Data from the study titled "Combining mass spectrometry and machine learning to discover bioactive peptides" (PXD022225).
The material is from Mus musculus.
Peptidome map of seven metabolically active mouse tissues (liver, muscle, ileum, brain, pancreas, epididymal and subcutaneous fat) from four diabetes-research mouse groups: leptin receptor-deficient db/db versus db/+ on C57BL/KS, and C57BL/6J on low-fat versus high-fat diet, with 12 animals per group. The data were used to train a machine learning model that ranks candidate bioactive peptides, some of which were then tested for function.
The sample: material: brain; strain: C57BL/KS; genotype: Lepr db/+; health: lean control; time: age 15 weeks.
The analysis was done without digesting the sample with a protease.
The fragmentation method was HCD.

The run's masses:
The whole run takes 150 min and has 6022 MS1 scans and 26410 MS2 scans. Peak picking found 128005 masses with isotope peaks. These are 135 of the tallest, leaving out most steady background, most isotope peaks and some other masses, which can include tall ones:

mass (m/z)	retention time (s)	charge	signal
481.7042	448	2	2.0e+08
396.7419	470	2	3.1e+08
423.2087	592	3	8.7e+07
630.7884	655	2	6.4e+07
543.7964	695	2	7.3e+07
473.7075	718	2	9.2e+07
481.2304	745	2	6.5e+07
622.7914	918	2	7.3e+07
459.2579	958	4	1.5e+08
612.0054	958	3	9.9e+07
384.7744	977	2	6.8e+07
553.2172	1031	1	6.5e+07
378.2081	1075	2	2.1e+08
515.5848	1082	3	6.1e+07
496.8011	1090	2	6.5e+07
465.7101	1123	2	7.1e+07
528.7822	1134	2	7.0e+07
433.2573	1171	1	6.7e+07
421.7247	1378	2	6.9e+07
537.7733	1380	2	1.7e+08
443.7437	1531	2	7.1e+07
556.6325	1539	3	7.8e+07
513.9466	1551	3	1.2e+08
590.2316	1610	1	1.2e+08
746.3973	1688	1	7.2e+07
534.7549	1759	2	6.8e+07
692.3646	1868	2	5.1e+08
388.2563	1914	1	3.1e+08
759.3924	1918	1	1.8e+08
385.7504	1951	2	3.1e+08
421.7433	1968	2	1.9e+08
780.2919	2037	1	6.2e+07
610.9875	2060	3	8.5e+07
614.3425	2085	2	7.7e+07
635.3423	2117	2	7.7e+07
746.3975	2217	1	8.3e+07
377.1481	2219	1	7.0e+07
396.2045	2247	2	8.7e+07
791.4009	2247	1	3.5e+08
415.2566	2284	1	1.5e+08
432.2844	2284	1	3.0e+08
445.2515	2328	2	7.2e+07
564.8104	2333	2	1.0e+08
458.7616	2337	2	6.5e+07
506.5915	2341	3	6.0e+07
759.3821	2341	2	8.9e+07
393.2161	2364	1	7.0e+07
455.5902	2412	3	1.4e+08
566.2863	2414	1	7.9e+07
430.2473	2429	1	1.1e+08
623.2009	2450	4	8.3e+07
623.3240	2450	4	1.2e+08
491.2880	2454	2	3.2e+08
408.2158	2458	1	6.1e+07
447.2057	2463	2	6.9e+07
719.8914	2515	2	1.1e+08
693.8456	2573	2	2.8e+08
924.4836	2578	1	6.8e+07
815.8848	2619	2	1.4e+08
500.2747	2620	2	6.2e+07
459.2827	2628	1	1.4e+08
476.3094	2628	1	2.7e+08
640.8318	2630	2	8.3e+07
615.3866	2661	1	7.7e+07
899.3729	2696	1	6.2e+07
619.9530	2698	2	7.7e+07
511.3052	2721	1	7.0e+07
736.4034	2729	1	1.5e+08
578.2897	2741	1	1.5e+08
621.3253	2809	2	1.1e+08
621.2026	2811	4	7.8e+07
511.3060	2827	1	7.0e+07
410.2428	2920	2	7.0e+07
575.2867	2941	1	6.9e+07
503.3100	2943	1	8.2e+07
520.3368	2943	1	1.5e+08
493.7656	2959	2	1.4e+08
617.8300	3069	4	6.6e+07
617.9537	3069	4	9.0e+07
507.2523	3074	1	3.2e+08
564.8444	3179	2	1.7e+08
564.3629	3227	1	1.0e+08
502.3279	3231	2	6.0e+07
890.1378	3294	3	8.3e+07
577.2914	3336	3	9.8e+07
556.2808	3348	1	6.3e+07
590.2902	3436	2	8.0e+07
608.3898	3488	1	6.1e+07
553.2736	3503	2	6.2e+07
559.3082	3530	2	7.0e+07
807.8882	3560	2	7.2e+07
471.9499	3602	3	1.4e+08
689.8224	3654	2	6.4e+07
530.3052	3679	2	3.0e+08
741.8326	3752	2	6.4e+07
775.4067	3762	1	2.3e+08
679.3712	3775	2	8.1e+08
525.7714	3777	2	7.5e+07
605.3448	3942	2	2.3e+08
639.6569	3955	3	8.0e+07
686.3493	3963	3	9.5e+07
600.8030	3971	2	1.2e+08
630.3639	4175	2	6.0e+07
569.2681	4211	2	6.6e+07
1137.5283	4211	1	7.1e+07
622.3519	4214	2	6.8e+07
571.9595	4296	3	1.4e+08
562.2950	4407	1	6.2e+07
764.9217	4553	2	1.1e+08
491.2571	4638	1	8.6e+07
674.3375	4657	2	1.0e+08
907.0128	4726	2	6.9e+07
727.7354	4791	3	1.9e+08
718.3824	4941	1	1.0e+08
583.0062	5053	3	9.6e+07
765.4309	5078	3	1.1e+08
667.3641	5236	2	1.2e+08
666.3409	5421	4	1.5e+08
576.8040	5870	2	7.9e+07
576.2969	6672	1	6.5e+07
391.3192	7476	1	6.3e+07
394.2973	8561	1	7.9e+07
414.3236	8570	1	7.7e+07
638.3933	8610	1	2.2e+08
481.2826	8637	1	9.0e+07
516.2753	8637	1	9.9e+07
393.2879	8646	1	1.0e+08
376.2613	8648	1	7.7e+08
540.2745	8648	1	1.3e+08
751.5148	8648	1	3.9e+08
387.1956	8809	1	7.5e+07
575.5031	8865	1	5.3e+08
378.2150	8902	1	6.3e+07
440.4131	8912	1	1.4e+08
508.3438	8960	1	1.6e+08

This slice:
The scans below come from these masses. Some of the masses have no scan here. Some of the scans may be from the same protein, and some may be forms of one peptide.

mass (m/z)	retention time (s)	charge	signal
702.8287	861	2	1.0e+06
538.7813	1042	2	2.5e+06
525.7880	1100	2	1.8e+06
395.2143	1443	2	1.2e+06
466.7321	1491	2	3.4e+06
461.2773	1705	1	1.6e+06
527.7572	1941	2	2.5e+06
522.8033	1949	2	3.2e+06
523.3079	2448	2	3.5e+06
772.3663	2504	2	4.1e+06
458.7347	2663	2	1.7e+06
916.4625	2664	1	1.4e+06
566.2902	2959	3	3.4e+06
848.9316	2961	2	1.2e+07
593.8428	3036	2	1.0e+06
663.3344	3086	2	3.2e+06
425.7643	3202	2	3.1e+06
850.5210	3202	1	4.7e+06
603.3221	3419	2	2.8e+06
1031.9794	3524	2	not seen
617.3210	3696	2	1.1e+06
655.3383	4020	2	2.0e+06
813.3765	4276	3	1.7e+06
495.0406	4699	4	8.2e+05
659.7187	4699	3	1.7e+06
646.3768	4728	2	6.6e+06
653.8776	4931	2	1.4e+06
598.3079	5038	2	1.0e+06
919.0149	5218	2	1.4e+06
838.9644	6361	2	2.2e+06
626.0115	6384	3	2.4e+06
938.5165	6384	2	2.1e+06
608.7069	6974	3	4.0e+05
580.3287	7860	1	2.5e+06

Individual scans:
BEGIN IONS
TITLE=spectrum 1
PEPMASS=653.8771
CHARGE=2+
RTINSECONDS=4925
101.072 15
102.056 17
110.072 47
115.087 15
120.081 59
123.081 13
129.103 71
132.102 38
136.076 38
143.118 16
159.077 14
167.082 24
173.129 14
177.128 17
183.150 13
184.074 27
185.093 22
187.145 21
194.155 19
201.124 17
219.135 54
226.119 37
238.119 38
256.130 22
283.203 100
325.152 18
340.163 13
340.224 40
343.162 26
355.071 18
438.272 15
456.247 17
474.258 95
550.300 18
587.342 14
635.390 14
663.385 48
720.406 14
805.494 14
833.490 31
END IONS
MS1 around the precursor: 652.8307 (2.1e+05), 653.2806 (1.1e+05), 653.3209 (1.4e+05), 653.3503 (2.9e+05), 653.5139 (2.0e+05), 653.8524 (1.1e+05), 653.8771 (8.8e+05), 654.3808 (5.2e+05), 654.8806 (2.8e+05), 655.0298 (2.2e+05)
Call: GLPQGGPLLPSASL
Match confidence: 0.90
Source protein: CREB-regulated transcription coactivator 1 (Crtc1, Q68ED7)
Ions assigned:
- immonium Q, 101.072
- y1, 132.102
- a2, 143.118
- y2-H2O, 201.124
- y2, 219.135
- int(PSA-H2O), 238.119
- int(PSA), 256.130
- int(PQGG), 340.163
- int(PSAS), 343.162
- y5-H2O, 456.247
- y5, 474.258
- int(PQGGPL), 550.300
- y6, 587.342
- b8, 720.406
- a9, 805.494
- b9, 833.490

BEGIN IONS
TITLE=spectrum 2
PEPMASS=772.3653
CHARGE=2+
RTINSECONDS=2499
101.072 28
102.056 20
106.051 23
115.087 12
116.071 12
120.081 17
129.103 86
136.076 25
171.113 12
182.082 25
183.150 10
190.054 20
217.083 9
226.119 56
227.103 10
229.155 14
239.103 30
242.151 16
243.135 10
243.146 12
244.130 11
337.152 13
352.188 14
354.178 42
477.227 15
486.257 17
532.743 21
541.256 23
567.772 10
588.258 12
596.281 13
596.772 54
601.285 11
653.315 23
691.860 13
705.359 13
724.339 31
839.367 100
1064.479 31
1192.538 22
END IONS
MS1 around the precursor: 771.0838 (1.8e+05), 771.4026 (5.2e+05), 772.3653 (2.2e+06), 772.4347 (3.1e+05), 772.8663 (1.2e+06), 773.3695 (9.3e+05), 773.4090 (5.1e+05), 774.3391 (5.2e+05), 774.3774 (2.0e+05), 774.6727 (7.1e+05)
Call: SGSHGGLQDPQQLGY
Match confidence: 0.99
Source protein: CREB-regulated transcription coactivator 1 (Crtc1, Q68ED7)
Ions assigned:
- immonium Q, 101.072
- immonium Y, 136.076
- int(GL), 171.113
- y1, 182.082
- int(PQ), 226.119
- y2, 239.103
- int(LQ), 242.151
- y3, 352.188
- int(PQQ), 354.178
- b11++, 532.743
- b12-NH3++, 588.258
- b7, 596.281
- b12++, 596.772
- b13++, 653.315
- y6, 705.359
- b8, 724.339
- b9, 839.367
- b11, 1064.479
- b12, 1192.538

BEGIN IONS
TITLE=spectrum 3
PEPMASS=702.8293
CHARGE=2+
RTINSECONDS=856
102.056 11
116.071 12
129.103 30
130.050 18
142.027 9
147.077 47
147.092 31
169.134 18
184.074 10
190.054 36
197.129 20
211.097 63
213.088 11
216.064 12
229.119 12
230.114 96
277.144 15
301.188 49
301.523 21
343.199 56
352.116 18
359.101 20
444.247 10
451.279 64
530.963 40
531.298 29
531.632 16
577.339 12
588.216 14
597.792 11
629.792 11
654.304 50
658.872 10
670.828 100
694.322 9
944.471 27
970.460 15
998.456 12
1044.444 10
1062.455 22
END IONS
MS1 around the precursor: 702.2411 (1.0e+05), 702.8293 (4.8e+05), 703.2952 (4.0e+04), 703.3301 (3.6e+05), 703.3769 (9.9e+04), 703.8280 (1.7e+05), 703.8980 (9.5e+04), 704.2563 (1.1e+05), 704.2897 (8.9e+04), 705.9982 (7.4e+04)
Call: (ac)-M(ox)EEGGRDKTPVQ
Match confidence: 0.85
Runners-up: EEQFNEWVLNP, 0.05
More than one peptide fits the precursor and some of the fragments.
Source protein: 26S proteasome non-ATPase regulatory subunit 2 (Psmd2, Q8VDM4)
Ions assigned for the first candidate:
- immonium E, 102.056
- y1-NH3, 130.050
- y1, 147.077
- b1, 190.054
- y2-NH3, 229.119
- y3, 343.199
- y4, 444.247
- b11++, 629.792
- p-CH4SO++, 670.828
- b9-CH4SO, 998.456
- b9-H2O, 1044.444
- b9, 1062.455

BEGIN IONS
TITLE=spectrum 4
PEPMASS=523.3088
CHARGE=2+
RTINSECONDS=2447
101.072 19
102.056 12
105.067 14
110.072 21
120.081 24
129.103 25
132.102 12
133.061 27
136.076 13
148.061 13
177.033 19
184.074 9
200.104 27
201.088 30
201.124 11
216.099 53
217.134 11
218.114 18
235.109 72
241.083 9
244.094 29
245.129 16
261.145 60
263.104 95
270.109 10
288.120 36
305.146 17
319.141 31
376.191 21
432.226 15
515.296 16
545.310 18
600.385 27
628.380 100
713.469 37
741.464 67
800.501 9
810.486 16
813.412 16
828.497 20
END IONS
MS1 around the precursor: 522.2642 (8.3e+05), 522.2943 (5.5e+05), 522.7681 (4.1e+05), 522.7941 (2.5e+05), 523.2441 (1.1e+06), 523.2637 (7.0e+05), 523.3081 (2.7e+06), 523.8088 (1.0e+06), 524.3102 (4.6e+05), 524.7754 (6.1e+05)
Call: no confident match

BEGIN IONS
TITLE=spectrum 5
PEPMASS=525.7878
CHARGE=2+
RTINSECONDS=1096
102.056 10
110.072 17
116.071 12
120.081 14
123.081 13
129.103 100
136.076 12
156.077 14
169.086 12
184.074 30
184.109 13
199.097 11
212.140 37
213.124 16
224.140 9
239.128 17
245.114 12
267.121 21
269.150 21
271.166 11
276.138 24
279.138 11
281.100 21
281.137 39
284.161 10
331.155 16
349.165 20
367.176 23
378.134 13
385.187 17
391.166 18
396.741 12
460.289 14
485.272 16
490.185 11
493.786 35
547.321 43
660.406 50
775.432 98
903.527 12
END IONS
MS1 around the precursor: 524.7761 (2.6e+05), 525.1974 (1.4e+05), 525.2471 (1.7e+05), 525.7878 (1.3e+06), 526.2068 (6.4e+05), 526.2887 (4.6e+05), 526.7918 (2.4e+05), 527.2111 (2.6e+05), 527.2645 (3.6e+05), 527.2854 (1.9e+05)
Call: M(ox)KDLSLTRA
Match confidence: 0.99
Source protein: CREB-regulated transcription coactivator 1 (Crtc1, Q68ED7)
Ions assigned:
- b2-CH4SO, 212.140
- b2, 276.138
- b3, 391.166
- y4, 460.289
- p-CH4SO++, 493.786
- y5, 547.321
- y6, 660.406
- y7, 775.432
- y8, 903.527

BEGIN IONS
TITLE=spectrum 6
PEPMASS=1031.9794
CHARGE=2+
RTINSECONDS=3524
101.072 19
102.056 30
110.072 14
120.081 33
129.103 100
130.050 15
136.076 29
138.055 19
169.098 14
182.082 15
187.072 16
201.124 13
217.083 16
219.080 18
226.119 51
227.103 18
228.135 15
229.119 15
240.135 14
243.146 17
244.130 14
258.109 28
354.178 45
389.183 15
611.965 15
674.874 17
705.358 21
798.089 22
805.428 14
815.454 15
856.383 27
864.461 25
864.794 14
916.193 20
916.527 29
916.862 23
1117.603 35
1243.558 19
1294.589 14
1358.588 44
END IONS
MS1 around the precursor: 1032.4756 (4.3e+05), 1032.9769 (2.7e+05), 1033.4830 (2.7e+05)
Relative to scan 2, this peptide measures about 519.23 Da heavier. Recurring here: that scan's y1 and y6. Shifted by that mass, divided by the ion's charge: scan 2's b8 to 1243.558 (b13 here), b9 to 1358.588 (b14 here), b12++ to 856.383 (b17++ here).
Call: AM(ox)MGLSGSHGGLQDPQQLGY
Match confidence: 0.80
Runners-up: AMM(ox)GLSGSHGGLQDPQQLGY, 0.10
Same sequence; the site is what is uncertain.
Source protein: CREB-regulated transcription coactivator 1 (Crtc1, Q68ED7)
Ions assigned for the first candidate:
- immonium Q, 101.072
- immonium H, 110.072
- immonium Y, 136.076
- y1, 182.082
- b2, 219.080
- int(GGL), 228.135
- int(PQQ), 354.178
- int(MGLS), 389.183
- y6, 705.358
- b17++, 856.383
- b13, 1243.558
- b14-CH4SO, 1294.589
- b14, 1358.588

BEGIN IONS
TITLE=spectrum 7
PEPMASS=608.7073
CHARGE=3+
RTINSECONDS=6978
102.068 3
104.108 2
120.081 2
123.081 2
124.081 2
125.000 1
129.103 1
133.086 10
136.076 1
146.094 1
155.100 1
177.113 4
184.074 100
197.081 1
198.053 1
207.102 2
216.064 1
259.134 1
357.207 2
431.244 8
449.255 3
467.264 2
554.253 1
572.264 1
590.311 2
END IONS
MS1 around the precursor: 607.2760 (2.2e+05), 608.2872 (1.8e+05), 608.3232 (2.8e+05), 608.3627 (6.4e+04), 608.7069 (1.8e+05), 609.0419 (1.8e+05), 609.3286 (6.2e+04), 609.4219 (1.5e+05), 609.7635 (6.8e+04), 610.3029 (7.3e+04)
Call: unidentified

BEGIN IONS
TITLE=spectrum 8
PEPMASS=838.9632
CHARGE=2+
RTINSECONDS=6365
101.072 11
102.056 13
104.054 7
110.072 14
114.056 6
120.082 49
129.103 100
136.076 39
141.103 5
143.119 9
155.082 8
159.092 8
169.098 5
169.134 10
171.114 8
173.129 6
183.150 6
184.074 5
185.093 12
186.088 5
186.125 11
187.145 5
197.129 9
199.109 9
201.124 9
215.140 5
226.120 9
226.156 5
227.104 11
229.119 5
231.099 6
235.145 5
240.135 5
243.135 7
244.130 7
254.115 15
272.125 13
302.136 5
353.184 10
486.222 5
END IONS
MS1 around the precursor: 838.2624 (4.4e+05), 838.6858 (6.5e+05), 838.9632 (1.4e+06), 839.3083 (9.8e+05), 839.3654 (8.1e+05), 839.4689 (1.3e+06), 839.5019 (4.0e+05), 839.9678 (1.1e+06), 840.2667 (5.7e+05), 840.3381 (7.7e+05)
Call: (ac)-AASVDLELKKAFTEL
Match confidence: 0.90
Source protein: Prefoldin subunit 1 (Pfdn1, Q9CWM4)
Ions assigned:
- immonium E, 102.056
- b1, 114.056
- immonium F, 120.082
- b2, 185.093
- y2-H2O, 243.135
- a3, 244.130
- b3-H2O, 254.115
- b3, 272.125
- int(SVD), 302.136
- b4-H2O, 353.184
- b5, 486.222

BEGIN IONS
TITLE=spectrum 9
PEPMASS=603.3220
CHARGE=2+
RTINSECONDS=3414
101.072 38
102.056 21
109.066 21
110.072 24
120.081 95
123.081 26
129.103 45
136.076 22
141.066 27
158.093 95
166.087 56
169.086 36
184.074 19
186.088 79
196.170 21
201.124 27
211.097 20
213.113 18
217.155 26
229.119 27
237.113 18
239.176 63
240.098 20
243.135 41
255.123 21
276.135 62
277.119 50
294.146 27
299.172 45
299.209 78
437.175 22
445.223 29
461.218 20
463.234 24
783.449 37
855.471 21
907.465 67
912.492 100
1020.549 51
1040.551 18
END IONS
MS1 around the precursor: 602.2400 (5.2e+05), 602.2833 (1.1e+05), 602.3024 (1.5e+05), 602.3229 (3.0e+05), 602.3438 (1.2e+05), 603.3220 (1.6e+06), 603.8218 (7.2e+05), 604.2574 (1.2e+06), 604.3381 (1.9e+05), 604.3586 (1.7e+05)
Call: NALSRQLEQF
Match confidence: 0.99
Source protein: CREB-regulated transcription coactivator 1 (Crtc1, Q68ED7)
Ions assigned:
- immonium Q, 101.072
- immonium E, 102.056
- immonium F, 120.081
- a2, 158.093
- y1, 166.087
- b2, 186.088
- int(LS), 201.124
- int(LE), 243.135
- y2-H2O, 276.135
- y2-NH3, 277.119
- y2, 294.146
- b3, 299.172
- b7, 783.449
- y7, 907.465
- b8, 912.492
- y8, 1020.549
- b9, 1040.551

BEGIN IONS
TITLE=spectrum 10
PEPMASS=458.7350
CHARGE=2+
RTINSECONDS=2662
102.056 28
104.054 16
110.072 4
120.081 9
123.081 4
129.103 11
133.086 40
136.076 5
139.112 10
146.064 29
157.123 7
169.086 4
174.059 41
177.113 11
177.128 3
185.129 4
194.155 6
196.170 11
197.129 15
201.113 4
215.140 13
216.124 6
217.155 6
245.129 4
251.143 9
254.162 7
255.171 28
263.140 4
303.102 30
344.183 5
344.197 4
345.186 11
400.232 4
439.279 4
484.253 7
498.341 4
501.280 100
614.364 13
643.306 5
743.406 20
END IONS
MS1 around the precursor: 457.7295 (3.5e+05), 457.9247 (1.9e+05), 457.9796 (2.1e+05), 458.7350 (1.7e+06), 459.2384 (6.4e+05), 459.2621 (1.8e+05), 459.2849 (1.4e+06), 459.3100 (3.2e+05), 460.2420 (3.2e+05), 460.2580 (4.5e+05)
Call: (ac)-MEITPARG
Match confidence: 0.90
Source protein: General transcription factor IIH subunit 4 (Gtf2h4, O70422)
Ions assigned:
- immonium E, 102.056
- immonium M, 104.054
- a1, 146.064
- b1, 174.059
- int(IT-H2O), 197.129
- int(IT), 215.140
- y5++, 251.143
- b2, 303.102
- int(EIT), 344.183
- y4, 400.232
- y5-NH3, 484.253
- y5, 501.280
- y6, 614.364
- y7, 743.406

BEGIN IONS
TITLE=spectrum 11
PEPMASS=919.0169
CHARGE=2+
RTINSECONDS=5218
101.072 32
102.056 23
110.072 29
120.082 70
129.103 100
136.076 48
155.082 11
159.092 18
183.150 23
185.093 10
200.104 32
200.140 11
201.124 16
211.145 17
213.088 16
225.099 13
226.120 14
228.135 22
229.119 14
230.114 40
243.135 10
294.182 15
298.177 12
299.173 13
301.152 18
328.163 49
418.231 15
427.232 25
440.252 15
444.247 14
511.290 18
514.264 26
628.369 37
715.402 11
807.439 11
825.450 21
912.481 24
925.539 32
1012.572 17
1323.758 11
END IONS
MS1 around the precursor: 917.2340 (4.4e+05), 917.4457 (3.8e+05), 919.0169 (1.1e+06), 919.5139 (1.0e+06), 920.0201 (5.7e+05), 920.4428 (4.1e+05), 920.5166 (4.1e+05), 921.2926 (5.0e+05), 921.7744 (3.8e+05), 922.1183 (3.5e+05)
Call: AQQVSPTLSPLSPITQAV
Match confidence: 0.99
Source protein: CREB-regulated transcription coactivator 1 (Crtc1, Q68ED7)
Ions assigned:
- immonium Q, 101.072
- b2, 200.104
- int(LSP), 298.177
- y3-H2O, 299.173
- int(TQA), 301.152
- b3, 328.163
- y4, 418.231
- b4, 427.232
- int(PITQ), 440.252
- int(PITQA), 511.290
- b5, 514.264
- y6, 628.369
- y7, 715.402
- b8-H2O, 807.439
- b8, 825.450
- b9, 912.481
- y9, 925.539
- y10, 1012.572
- y13, 1323.758

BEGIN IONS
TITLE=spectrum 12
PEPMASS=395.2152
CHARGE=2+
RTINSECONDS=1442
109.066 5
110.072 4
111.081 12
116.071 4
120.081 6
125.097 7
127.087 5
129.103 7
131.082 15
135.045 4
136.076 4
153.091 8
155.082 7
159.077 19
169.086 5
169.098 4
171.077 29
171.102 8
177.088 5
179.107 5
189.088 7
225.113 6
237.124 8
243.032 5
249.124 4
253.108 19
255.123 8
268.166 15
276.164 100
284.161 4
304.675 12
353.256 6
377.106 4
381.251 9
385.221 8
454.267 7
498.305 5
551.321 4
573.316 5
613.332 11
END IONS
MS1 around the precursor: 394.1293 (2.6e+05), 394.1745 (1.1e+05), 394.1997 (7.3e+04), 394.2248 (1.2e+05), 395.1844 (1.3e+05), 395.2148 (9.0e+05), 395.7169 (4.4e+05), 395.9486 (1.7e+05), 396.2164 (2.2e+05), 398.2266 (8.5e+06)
Call: VPAIMTSA
Match confidence: 0.20
Runners-up: RLDIDSA, 0.15; none of these, 0.65
More than one peptide fits the precursor and some of the fragments.
Source protein: Metal transporter CNNM1 (Cnnm1, Q0GA42), if the peptide is right
Ions assigned for the first candidate:
- y2-H2O, 159.077
- y2, 177.088
- b3, 268.166
- a4, 353.256
- b4, 381.251
- b6, 613.332

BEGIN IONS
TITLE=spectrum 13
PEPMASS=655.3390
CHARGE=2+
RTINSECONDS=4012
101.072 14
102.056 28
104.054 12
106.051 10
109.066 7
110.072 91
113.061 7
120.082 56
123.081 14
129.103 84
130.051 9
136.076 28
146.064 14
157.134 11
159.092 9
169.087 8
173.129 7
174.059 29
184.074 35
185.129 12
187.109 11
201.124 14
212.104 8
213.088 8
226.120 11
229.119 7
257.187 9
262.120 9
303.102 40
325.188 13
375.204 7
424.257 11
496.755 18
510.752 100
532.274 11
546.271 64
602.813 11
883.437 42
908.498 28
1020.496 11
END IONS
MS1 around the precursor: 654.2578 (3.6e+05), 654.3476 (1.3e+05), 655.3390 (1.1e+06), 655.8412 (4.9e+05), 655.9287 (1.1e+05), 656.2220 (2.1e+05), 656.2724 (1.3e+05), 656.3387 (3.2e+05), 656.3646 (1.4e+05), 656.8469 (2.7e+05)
Call: (ac)-MEVPRLDHALS
Match confidence: 0.99
Source protein: Phytanoyl-CoA hydroxylase-interacting protein-like (Phyhipl, Q8BGT8)
Ions assigned:
- immonium E, 102.056
- immonium M, 104.054
- y1, 106.051
- immonium H, 110.072
- a1, 146.064
- int(AL-CO), 157.134
- b1, 174.059
- int(AL), 185.129
- y2-H2O, 201.124
- int(EV), 229.119
- b2, 303.102
- b8++, 510.752
- b9++, 546.271
- b10++, 602.813
- b7, 883.437
- y8, 908.498
- b8, 1020.496

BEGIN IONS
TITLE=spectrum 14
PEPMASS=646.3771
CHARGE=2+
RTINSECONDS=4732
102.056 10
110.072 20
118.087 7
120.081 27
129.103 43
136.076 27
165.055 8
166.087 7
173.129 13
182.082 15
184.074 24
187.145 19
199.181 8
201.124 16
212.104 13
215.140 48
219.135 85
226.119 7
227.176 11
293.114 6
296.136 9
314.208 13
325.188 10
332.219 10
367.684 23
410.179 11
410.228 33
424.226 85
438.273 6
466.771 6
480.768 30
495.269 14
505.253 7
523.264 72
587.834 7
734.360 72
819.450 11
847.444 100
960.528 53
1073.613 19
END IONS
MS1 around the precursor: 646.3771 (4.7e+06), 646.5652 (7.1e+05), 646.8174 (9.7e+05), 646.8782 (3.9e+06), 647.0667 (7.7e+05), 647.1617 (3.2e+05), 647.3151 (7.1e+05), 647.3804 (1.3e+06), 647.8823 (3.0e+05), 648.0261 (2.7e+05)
Call: TGHGGIPNIILTV
Match confidence: 0.99
Source protein: CREB-regulated transcription coactivator 1 (Crtc1, Q68ED7)
Ions assigned:
- immonium H, 110.072
- y1, 118.087
- int(LT-CO), 187.145
- int(II-CO), 199.181
- y2-H2O, 201.124
- int(PN), 212.104
- int(LT), 215.140
- y2, 219.135
- int(II), 227.176
- b3, 296.136
- y3-H2O, 314.208
- int(IPN), 325.188
- y3, 332.219
- b8++, 367.684
- b5, 410.179
- b9++, 424.226
- int(IPNI), 438.273
- b10++, 480.768
- a6, 495.269
- b6-H2O, 505.253
- b6, 523.264
- b12++, 587.834
- b8, 734.360
- a9, 819.450
- b9, 847.444
- b10, 960.528
- b11, 1073.613

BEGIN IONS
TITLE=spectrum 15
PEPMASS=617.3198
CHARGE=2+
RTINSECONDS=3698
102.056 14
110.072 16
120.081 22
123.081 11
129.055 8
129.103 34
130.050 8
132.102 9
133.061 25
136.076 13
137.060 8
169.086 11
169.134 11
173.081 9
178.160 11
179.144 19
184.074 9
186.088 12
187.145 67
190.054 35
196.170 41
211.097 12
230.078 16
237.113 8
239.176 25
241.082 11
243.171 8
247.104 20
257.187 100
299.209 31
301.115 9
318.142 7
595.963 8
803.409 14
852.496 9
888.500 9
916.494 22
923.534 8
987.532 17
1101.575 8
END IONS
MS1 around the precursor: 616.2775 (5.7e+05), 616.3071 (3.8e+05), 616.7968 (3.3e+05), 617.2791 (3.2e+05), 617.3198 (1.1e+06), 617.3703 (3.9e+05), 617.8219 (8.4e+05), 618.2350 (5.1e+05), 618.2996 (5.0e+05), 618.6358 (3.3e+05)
Call: (ac)-M(ox)LSRLSGLANN
Match confidence: 0.99
Source protein: Golgb1 protein (Golgb1, B2RWW2)
Ions assigned:
- y1, 133.061
- b1, 190.054
- y2-NH3, 230.078
- y2, 247.104
- y3-NH3, 301.115
- y3, 318.142
- b7, 803.409
- b8-CH4SO, 852.496
- a8, 888.500
- b8, 916.494
- b9-CH4SO, 923.534
- b9, 987.532
- b10, 1101.575

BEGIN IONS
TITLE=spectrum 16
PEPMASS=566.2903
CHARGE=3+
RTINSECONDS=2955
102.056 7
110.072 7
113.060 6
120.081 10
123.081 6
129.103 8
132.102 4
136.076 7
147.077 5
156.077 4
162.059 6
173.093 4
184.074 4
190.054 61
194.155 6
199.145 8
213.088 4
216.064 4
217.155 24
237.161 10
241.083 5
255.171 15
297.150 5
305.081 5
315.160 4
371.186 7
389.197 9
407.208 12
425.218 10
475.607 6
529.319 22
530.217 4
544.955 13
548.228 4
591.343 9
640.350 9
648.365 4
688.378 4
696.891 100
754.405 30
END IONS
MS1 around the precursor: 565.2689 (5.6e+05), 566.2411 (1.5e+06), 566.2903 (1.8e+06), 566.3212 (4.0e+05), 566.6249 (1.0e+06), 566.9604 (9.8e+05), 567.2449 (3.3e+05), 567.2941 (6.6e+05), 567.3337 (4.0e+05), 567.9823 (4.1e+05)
Call: (ac)-M(ox)DPNPRAALERQQL
Match confidence: 0.90
Source protein: Dysbindin domain-containing protein 2 (Dbndd2, Q9CRD4)
Ions assigned:
- immonium E, 102.056
- y1, 132.102
- a1, 162.059
- b1, 190.054
- int(DP), 213.088
- b2-CH4SO, 241.083
- b2, 305.081
- p-CH4SO+++, 544.955
- y10++, 591.343
- y11++, 648.365
- y12-NH3++, 688.378
- y12++, 696.891
- y13++, 754.405

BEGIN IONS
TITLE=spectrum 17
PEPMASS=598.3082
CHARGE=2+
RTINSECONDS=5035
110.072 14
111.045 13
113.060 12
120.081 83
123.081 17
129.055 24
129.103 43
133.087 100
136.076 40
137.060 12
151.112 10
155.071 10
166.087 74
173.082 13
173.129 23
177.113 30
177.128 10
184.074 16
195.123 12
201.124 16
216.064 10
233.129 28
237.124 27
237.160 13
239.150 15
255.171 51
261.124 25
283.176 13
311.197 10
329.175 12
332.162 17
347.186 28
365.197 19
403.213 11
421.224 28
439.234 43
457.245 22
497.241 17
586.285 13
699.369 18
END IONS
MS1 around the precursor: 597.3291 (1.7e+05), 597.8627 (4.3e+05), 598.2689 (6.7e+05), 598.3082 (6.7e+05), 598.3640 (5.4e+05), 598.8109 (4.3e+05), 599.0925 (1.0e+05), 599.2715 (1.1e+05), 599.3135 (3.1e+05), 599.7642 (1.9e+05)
Call: SLEQQLPYAF
Match confidence: 0.99
Source protein: CREB-regulated transcription coactivator 1 (Crtc1, Q68ED7)
Ions assigned:
- immonium F, 120.081
- immonium Y, 136.076
- y1, 166.087
- a2, 173.129
- b2, 201.124
- y2, 237.124
- int(PYA), 332.162
- y4, 497.241
- b5, 586.285
- b6, 699.369

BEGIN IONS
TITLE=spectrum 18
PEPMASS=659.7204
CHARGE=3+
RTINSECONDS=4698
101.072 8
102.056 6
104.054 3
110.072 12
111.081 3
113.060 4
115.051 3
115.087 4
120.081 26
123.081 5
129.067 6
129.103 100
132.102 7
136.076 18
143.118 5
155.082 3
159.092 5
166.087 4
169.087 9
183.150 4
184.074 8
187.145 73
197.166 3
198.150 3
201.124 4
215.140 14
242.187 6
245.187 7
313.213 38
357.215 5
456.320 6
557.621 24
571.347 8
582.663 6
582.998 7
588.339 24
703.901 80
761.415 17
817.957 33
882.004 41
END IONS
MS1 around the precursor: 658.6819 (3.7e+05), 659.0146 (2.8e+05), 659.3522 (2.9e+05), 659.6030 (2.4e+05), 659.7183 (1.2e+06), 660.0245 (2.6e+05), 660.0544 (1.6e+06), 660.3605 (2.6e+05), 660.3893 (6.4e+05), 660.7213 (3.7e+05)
Call: TLKLDPITGRSRGFGFVL
Match confidence: 0.90
Source protein: Heterogeneous nuclear ribonucleoprotein D0 (Hnrnpd, Q60668)
Ions assigned:
- immonium F, 120.081
- y1, 132.102
- a2, 187.145
- b2, 215.140
- int(LK), 242.187
- int(KLD), 357.215
- b4, 456.320
- b5, 571.347
- y16+++, 588.339
- y13++, 703.901
- y14++, 761.415
- y15++, 817.957
- y16++, 882.004

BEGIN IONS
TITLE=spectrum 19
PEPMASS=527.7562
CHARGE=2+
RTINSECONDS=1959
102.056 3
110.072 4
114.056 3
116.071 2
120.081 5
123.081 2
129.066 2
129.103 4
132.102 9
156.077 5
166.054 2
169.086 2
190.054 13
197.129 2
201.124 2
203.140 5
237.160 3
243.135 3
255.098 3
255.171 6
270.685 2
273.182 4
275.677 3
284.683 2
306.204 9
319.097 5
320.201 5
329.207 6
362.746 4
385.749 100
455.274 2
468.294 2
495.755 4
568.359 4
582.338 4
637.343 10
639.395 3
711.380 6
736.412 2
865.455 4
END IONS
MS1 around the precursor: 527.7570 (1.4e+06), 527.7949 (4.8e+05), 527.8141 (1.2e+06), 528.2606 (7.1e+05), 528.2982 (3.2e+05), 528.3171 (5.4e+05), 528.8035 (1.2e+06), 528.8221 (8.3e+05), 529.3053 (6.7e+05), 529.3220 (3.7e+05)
Call: (ac)-M(ox)EVPRLDH
Match confidence: 0.99
Source protein: Phytanoyl-CoA hydroxylase-interacting protein-like (Phyhipl, Q8BGT8)
Ions assigned:
- immonium E, 102.056
- immonium H, 110.072
- y1, 156.077
- b1, 190.054
- b2-CH4SO, 255.098
- b2, 319.097
- p-CH4SO++, 495.755
- y5, 637.343
- y6, 736.412
- y7, 865.455

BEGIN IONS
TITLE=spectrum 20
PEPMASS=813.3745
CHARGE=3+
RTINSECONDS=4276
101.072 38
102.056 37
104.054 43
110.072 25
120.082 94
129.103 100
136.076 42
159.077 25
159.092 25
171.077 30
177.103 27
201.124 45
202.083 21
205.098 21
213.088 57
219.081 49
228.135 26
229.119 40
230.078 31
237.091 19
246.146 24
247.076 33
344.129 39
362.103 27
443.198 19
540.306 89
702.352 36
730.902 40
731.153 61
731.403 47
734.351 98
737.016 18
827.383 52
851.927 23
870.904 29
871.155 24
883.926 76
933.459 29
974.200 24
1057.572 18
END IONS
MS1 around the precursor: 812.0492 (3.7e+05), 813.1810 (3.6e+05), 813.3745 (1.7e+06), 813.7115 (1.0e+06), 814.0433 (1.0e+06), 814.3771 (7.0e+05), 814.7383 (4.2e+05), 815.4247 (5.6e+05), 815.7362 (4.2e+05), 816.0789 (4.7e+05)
Call: NDPDMVLADPATEDTFRM(ox)DRL
Match confidence: 0.90
Source protein: CREB-regulated transcription coactivator 1 (Crtc1, Q68ED7)
Ions assigned:
- immonium E, 102.056
- immonium M, 104.054
- immonium F, 120.082
- a2, 202.083
- b2, 230.078
- int(PDM), 344.129
- int(PDMV), 443.198
- y12-CH4SO++, 702.352
- y12++, 734.351
- y19+++, 737.016
- y14++, 827.383
- y15-CH4SO++, 851.927
- y15++, 883.926
- y16++, 933.459

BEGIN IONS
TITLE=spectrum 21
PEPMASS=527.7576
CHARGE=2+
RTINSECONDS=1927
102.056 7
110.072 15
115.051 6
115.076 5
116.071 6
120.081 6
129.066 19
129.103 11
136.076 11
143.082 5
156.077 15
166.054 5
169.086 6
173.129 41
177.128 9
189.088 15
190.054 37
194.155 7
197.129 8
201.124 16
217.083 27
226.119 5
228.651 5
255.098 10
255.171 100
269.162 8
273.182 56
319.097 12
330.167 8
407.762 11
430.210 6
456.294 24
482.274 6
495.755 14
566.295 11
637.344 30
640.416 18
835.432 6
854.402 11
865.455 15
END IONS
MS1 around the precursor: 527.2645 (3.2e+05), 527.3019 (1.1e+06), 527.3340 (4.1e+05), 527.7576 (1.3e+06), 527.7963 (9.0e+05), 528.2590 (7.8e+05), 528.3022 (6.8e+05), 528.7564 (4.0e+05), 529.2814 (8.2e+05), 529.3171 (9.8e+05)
The same precursor as scan 19. Shared peaks include that scan's b1, b2, y1, y5 and y7.
Call: (ac)-M(ox)EVPRLDH
Match confidence: 0.95
Source protein: Phytanoyl-CoA hydroxylase-interacting protein-like (Phyhipl, Q8BGT8)
Ions assigned:
- immonium E, 102.056
- immonium H, 110.072
- y1, 156.077
- b1, 190.054
- b2-CH4SO, 255.098
- b2, 319.097
- p-CH4SO++, 495.755
- y5, 637.344
- b7-CH4SO, 835.432
- y7, 865.455

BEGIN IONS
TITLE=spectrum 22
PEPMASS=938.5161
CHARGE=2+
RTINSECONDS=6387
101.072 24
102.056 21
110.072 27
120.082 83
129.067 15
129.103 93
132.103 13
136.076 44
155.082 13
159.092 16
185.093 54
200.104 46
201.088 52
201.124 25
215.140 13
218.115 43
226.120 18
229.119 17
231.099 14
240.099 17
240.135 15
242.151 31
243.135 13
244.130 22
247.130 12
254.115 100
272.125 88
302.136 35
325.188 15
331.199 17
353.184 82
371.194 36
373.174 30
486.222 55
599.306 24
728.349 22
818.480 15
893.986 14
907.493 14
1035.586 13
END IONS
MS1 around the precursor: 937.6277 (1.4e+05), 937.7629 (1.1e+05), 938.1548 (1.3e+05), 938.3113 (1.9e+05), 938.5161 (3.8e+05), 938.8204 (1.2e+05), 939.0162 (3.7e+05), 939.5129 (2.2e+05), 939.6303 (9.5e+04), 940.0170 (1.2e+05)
Against scan 8, this peptide measures about 199.11 Da heavier. Recurring here: that scan's b2, b3 and b5.
Call: (ac)-AASVDLELKKAFTELQA
Match confidence: 0.99
Source protein: Prefoldin subunit 1 (Pfdn1, Q9CWM4)
Ions assigned:
- immonium Q, 101.072
- immonium E, 102.056
- immonium F, 120.082
- b2, 185.093
- y2-H2O, 200.104
- y2-NH3, 201.088
- int(DL-CO), 201.124
- int(LE-CO), 215.140
- y2, 218.115
- int(DL), 229.119
- int(TE), 231.099
- int(LQ), 242.151
- int(LE), 243.135
- a3, 244.130
- b3-H2O, 254.115
- b3, 272.125
- int(SVD), 302.136
- y3, 331.199
- b4-H2O, 353.184
- b4, 371.194
- int(ASVD), 373.174
- b5, 486.222
- b6, 599.306
- b7, 728.349
- b16++, 893.986
- y8, 907.493
- y9, 1035.586

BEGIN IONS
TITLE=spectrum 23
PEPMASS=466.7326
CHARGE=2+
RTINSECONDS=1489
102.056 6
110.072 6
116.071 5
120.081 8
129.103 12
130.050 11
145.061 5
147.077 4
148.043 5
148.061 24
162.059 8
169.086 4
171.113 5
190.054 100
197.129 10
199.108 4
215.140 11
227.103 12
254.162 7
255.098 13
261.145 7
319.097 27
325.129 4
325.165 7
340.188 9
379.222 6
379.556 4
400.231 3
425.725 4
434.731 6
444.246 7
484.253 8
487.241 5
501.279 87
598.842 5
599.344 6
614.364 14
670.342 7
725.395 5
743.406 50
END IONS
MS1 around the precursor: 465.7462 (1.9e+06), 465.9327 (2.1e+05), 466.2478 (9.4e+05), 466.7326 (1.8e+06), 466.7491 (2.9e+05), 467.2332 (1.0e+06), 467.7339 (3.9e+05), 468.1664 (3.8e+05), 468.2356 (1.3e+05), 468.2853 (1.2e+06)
Against scan 10, this peptide measures about 16.00 Da heavier. Shared peaks include scan 10's y4, y5, y6 and y7. Moved by the same mass: scan 10's b1 to 190.054, b2 to 319.097.
Call: (ac)-M(ox)EITPARG
Match confidence: 0.90
Source protein: General transcription factor IIH subunit 4 (Gtf2h4, O70422)
Ions assigned:
- immonium E, 102.056
- a1, 162.059
- int(TP-CO), 171.113
- b1, 190.054
- int(IT-H2O), 197.129
- int(TP), 199.108
- int(IT), 215.140
- b2-CH4SO, 255.098
- b2, 319.097
- y4, 400.231
- p-CH4SO++, 434.731
- y5-NH3, 484.253
- y5, 501.279
- y6, 614.364
- y7-H2O, 725.395
- y7, 743.406

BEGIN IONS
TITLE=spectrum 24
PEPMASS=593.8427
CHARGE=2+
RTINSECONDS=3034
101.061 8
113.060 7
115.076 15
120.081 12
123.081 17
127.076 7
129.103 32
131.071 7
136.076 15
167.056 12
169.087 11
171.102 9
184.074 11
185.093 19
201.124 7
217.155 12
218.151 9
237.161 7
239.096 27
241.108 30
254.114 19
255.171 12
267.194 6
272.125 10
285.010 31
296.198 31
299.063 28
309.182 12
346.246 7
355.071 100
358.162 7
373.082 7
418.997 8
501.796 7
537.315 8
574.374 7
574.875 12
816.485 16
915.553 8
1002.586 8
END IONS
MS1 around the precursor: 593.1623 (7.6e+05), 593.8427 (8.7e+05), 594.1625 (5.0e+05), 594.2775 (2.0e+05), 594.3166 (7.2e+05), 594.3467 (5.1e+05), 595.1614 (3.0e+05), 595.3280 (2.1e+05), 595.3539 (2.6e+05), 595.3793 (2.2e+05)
Relative to scan 22, the neutral mass is about 689.35 Da lighter. The peaks in common include scan 22's b2 and b3. Moved by the same mass: that scan's y8 to 218.151 (y2 here), y9 to 346.246 (y3 here).
Call: (ac)-AASVDLELKKA
Match confidence: 0.99
Source protein: Prefoldin subunit 1 (Pfdn1, Q9CWM4)
Ions assigned:
- b2, 185.093
- y2-NH3, 201.124
- y2, 218.151
- b3-H2O, 254.114
- b3, 272.125
- y3, 346.246
- y9++, 501.796
- y10++, 537.315
- y7, 816.485
- y8, 915.553
- y9, 1002.586

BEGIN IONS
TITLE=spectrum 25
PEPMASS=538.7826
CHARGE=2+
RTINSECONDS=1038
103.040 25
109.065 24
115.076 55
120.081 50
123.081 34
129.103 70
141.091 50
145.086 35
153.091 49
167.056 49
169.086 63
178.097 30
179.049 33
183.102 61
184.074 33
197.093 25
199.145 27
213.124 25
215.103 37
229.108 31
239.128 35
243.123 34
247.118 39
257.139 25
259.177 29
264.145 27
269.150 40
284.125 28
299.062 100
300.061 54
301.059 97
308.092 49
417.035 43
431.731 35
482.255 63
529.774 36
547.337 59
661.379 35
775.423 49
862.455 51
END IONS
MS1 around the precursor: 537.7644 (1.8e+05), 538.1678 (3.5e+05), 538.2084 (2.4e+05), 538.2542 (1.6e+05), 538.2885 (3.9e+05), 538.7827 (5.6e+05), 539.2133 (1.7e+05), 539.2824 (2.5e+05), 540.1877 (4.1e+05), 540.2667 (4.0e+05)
Call: (ac)-ATSNNPRKF
Match confidence: 0.99
Source protein: CREB-regulated transcription coactivator 1 (Crtc1, Q68ED7)
Ions assigned:
- immonium F, 120.081
- b2-H2O, 197.093
- b2, 215.103
- b3-H2O, 284.125
- y7++, 431.731
- y8++, 482.255
- p-H2O++, 529.774
- y4, 547.337
- y5, 661.379
- y6, 775.423
- y7, 862.455

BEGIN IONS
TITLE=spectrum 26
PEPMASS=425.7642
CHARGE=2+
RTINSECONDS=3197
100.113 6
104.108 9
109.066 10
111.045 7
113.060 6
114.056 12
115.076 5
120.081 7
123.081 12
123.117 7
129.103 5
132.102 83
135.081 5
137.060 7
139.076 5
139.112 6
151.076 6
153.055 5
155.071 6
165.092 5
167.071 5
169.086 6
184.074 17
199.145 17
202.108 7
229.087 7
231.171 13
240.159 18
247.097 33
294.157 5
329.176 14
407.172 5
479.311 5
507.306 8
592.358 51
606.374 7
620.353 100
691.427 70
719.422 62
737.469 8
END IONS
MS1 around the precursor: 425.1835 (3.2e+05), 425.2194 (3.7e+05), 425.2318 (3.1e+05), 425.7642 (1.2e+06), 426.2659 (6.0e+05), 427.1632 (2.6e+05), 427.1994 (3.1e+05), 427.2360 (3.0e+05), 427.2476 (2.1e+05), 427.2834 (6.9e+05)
Call: (ac)-AGPRPVVL
Match confidence: 0.90
Source protein: Guanylate kinase (Guk1, Q64520)
Ions assigned:
- b1, 114.056
- y1, 132.102
- int(VV), 199.145
- y2, 231.171
- a6, 592.358
- b6, 620.353
- a7, 691.427
- b7, 719.422
- y7, 737.469

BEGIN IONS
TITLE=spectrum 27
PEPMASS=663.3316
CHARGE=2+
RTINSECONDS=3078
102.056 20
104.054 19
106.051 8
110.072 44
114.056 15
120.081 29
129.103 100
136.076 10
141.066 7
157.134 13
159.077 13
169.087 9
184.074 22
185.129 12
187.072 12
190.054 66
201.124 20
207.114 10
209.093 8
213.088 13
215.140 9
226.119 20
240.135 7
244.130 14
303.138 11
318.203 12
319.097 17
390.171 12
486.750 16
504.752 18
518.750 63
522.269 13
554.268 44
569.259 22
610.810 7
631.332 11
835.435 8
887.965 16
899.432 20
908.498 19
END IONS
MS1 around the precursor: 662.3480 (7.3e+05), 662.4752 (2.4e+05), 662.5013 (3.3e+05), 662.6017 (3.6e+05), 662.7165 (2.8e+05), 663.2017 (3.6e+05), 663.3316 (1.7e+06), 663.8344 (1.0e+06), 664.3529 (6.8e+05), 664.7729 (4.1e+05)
Compared with scan 13, this peptide measures about 15.99 Da heavier. Shared peaks include that scan's y1 and y8. Shifted by that mass, divided by the ion's charge: scan 13's b7 to 899.432, b8++ to 518.750, b9++ to 554.268, b10++ to 610.810.
Call: (ac)-M(ox)EVPRLDHALS
Match confidence: 0.99
Source protein: Phytanoyl-CoA hydroxylase-interacting protein-like (Phyhipl, Q8BGT8)
Ions assigned:
- immonium E, 102.056
- immonium M, 104.054
- y1, 106.051
- immonium H, 110.072
- int(AL-CO), 157.134
- int(AL), 185.129
- b1, 190.054
- y2-H2O, 201.124
- b2, 319.097
- a3, 390.171
- b8++, 518.750
- b9++, 554.268
- b10++, 610.810
- p-CH4SO++, 631.332
- b7-CH4SO, 835.435
- b7, 899.432
- y8, 908.498

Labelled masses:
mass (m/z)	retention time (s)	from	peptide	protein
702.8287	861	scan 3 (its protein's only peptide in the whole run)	(ac)-M(ox)EEGGRDKTPVQ	Psmd2 (rests on one peptide)
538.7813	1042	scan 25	(ac)-ATSNNPRKF	Crtc1
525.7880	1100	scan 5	M(ox)KDLSLTRA	Crtc1
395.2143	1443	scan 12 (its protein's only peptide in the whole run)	VPAIMTSA (only a guess)	Cnnm1, if the peptide is right (rests on one peptide)
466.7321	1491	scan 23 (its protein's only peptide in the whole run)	(ac)-M(ox)EITPARG	Gtf2h4 (rests on one peptide)
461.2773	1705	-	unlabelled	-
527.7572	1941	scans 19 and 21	(ac)-M(ox)EVPRLDH	Phyhipl
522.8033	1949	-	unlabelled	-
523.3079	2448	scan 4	unlabelled	-
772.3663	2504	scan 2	SGSHGGLQDPQQLGY	Crtc1
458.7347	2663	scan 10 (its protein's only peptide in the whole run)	(ac)-MEITPARG	Gtf2h4 (rests on one peptide)
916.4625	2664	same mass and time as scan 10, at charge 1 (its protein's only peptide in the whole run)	(ac)-MEITPARG	Gtf2h4 (rests on one peptide)
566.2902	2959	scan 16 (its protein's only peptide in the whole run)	(ac)-M(ox)DPNPRAALERQQL	Dbndd2 (rests on one peptide)
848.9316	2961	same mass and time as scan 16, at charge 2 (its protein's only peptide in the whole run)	(ac)-M(ox)DPNPRAALERQQL	Dbndd2 (rests on one peptide)
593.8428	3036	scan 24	(ac)-AASVDLELKKA	Pfdn1
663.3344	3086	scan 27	(ac)-M(ox)EVPRLDHALS	Phyhipl
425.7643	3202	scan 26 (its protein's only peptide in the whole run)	(ac)-AGPRPVVL	Guk1 (rests on one peptide)
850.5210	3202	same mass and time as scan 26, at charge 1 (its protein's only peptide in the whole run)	(ac)-AGPRPVVL	Guk1 (rests on one peptide)
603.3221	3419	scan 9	NALSRQLEQF	Crtc1
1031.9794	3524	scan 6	AM(ox)MGLSGSHGGLQDPQQLGY (site uncertain)	Crtc1
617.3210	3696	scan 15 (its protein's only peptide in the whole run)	(ac)-M(ox)LSRLSGLANN	Golgb1 (rests on one peptide)
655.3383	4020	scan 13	(ac)-MEVPRLDHALS	Phyhipl
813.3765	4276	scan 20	NDPDMVLADPATEDTFRM(ox)DRL	Crtc1
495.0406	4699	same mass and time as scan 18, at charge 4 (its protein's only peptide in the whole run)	TLKLDPITGRSRGFGFVL	Hnrnpd (rests on one peptide)
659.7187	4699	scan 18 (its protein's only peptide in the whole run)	TLKLDPITGRSRGFGFVL	Hnrnpd (rests on one peptide)
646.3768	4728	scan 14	TGHGGIPNIILTV	Crtc1
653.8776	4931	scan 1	GLPQGGPLLPSASL	Crtc1
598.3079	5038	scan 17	SLEQQLPYAF	Crtc1
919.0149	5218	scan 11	AQQVSPTLSPLSPITQAV	Crtc1
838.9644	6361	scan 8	(ac)-AASVDLELKKAFTEL	Pfdn1
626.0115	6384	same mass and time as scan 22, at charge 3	(ac)-AASVDLELKKAFTELQA	Pfdn1
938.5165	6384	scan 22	(ac)-AASVDLELKKAFTELQA	Pfdn1
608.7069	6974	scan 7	unlabelled	-
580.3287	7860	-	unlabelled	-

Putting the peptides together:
- Scans 1, 2, 5, 6, 9, 11, 14, 17, 20 and 25: 10 peptides of CREB-regulated transcription coactivator 1 (Crtc1, Q68ED7). These scans cover residues 2-10, 32-40, 321-338, 344-353, 388-401, 495-504, 529-561 and 610-630 of its 630 residues.
- Scans 8, 22 and 24: 3 peptides of Prefoldin subunit 1 (Pfdn1, Q9CWM4). These scans cover residues 2-18 of its 122 residues.
- Scans 13, 19, 21 and 27: 2 peptides of Phytanoyl-CoA hydroxylase-interacting protein-like (Phyhipl, Q8BGT8). These scans cover residues 1-11 of its 375 residues.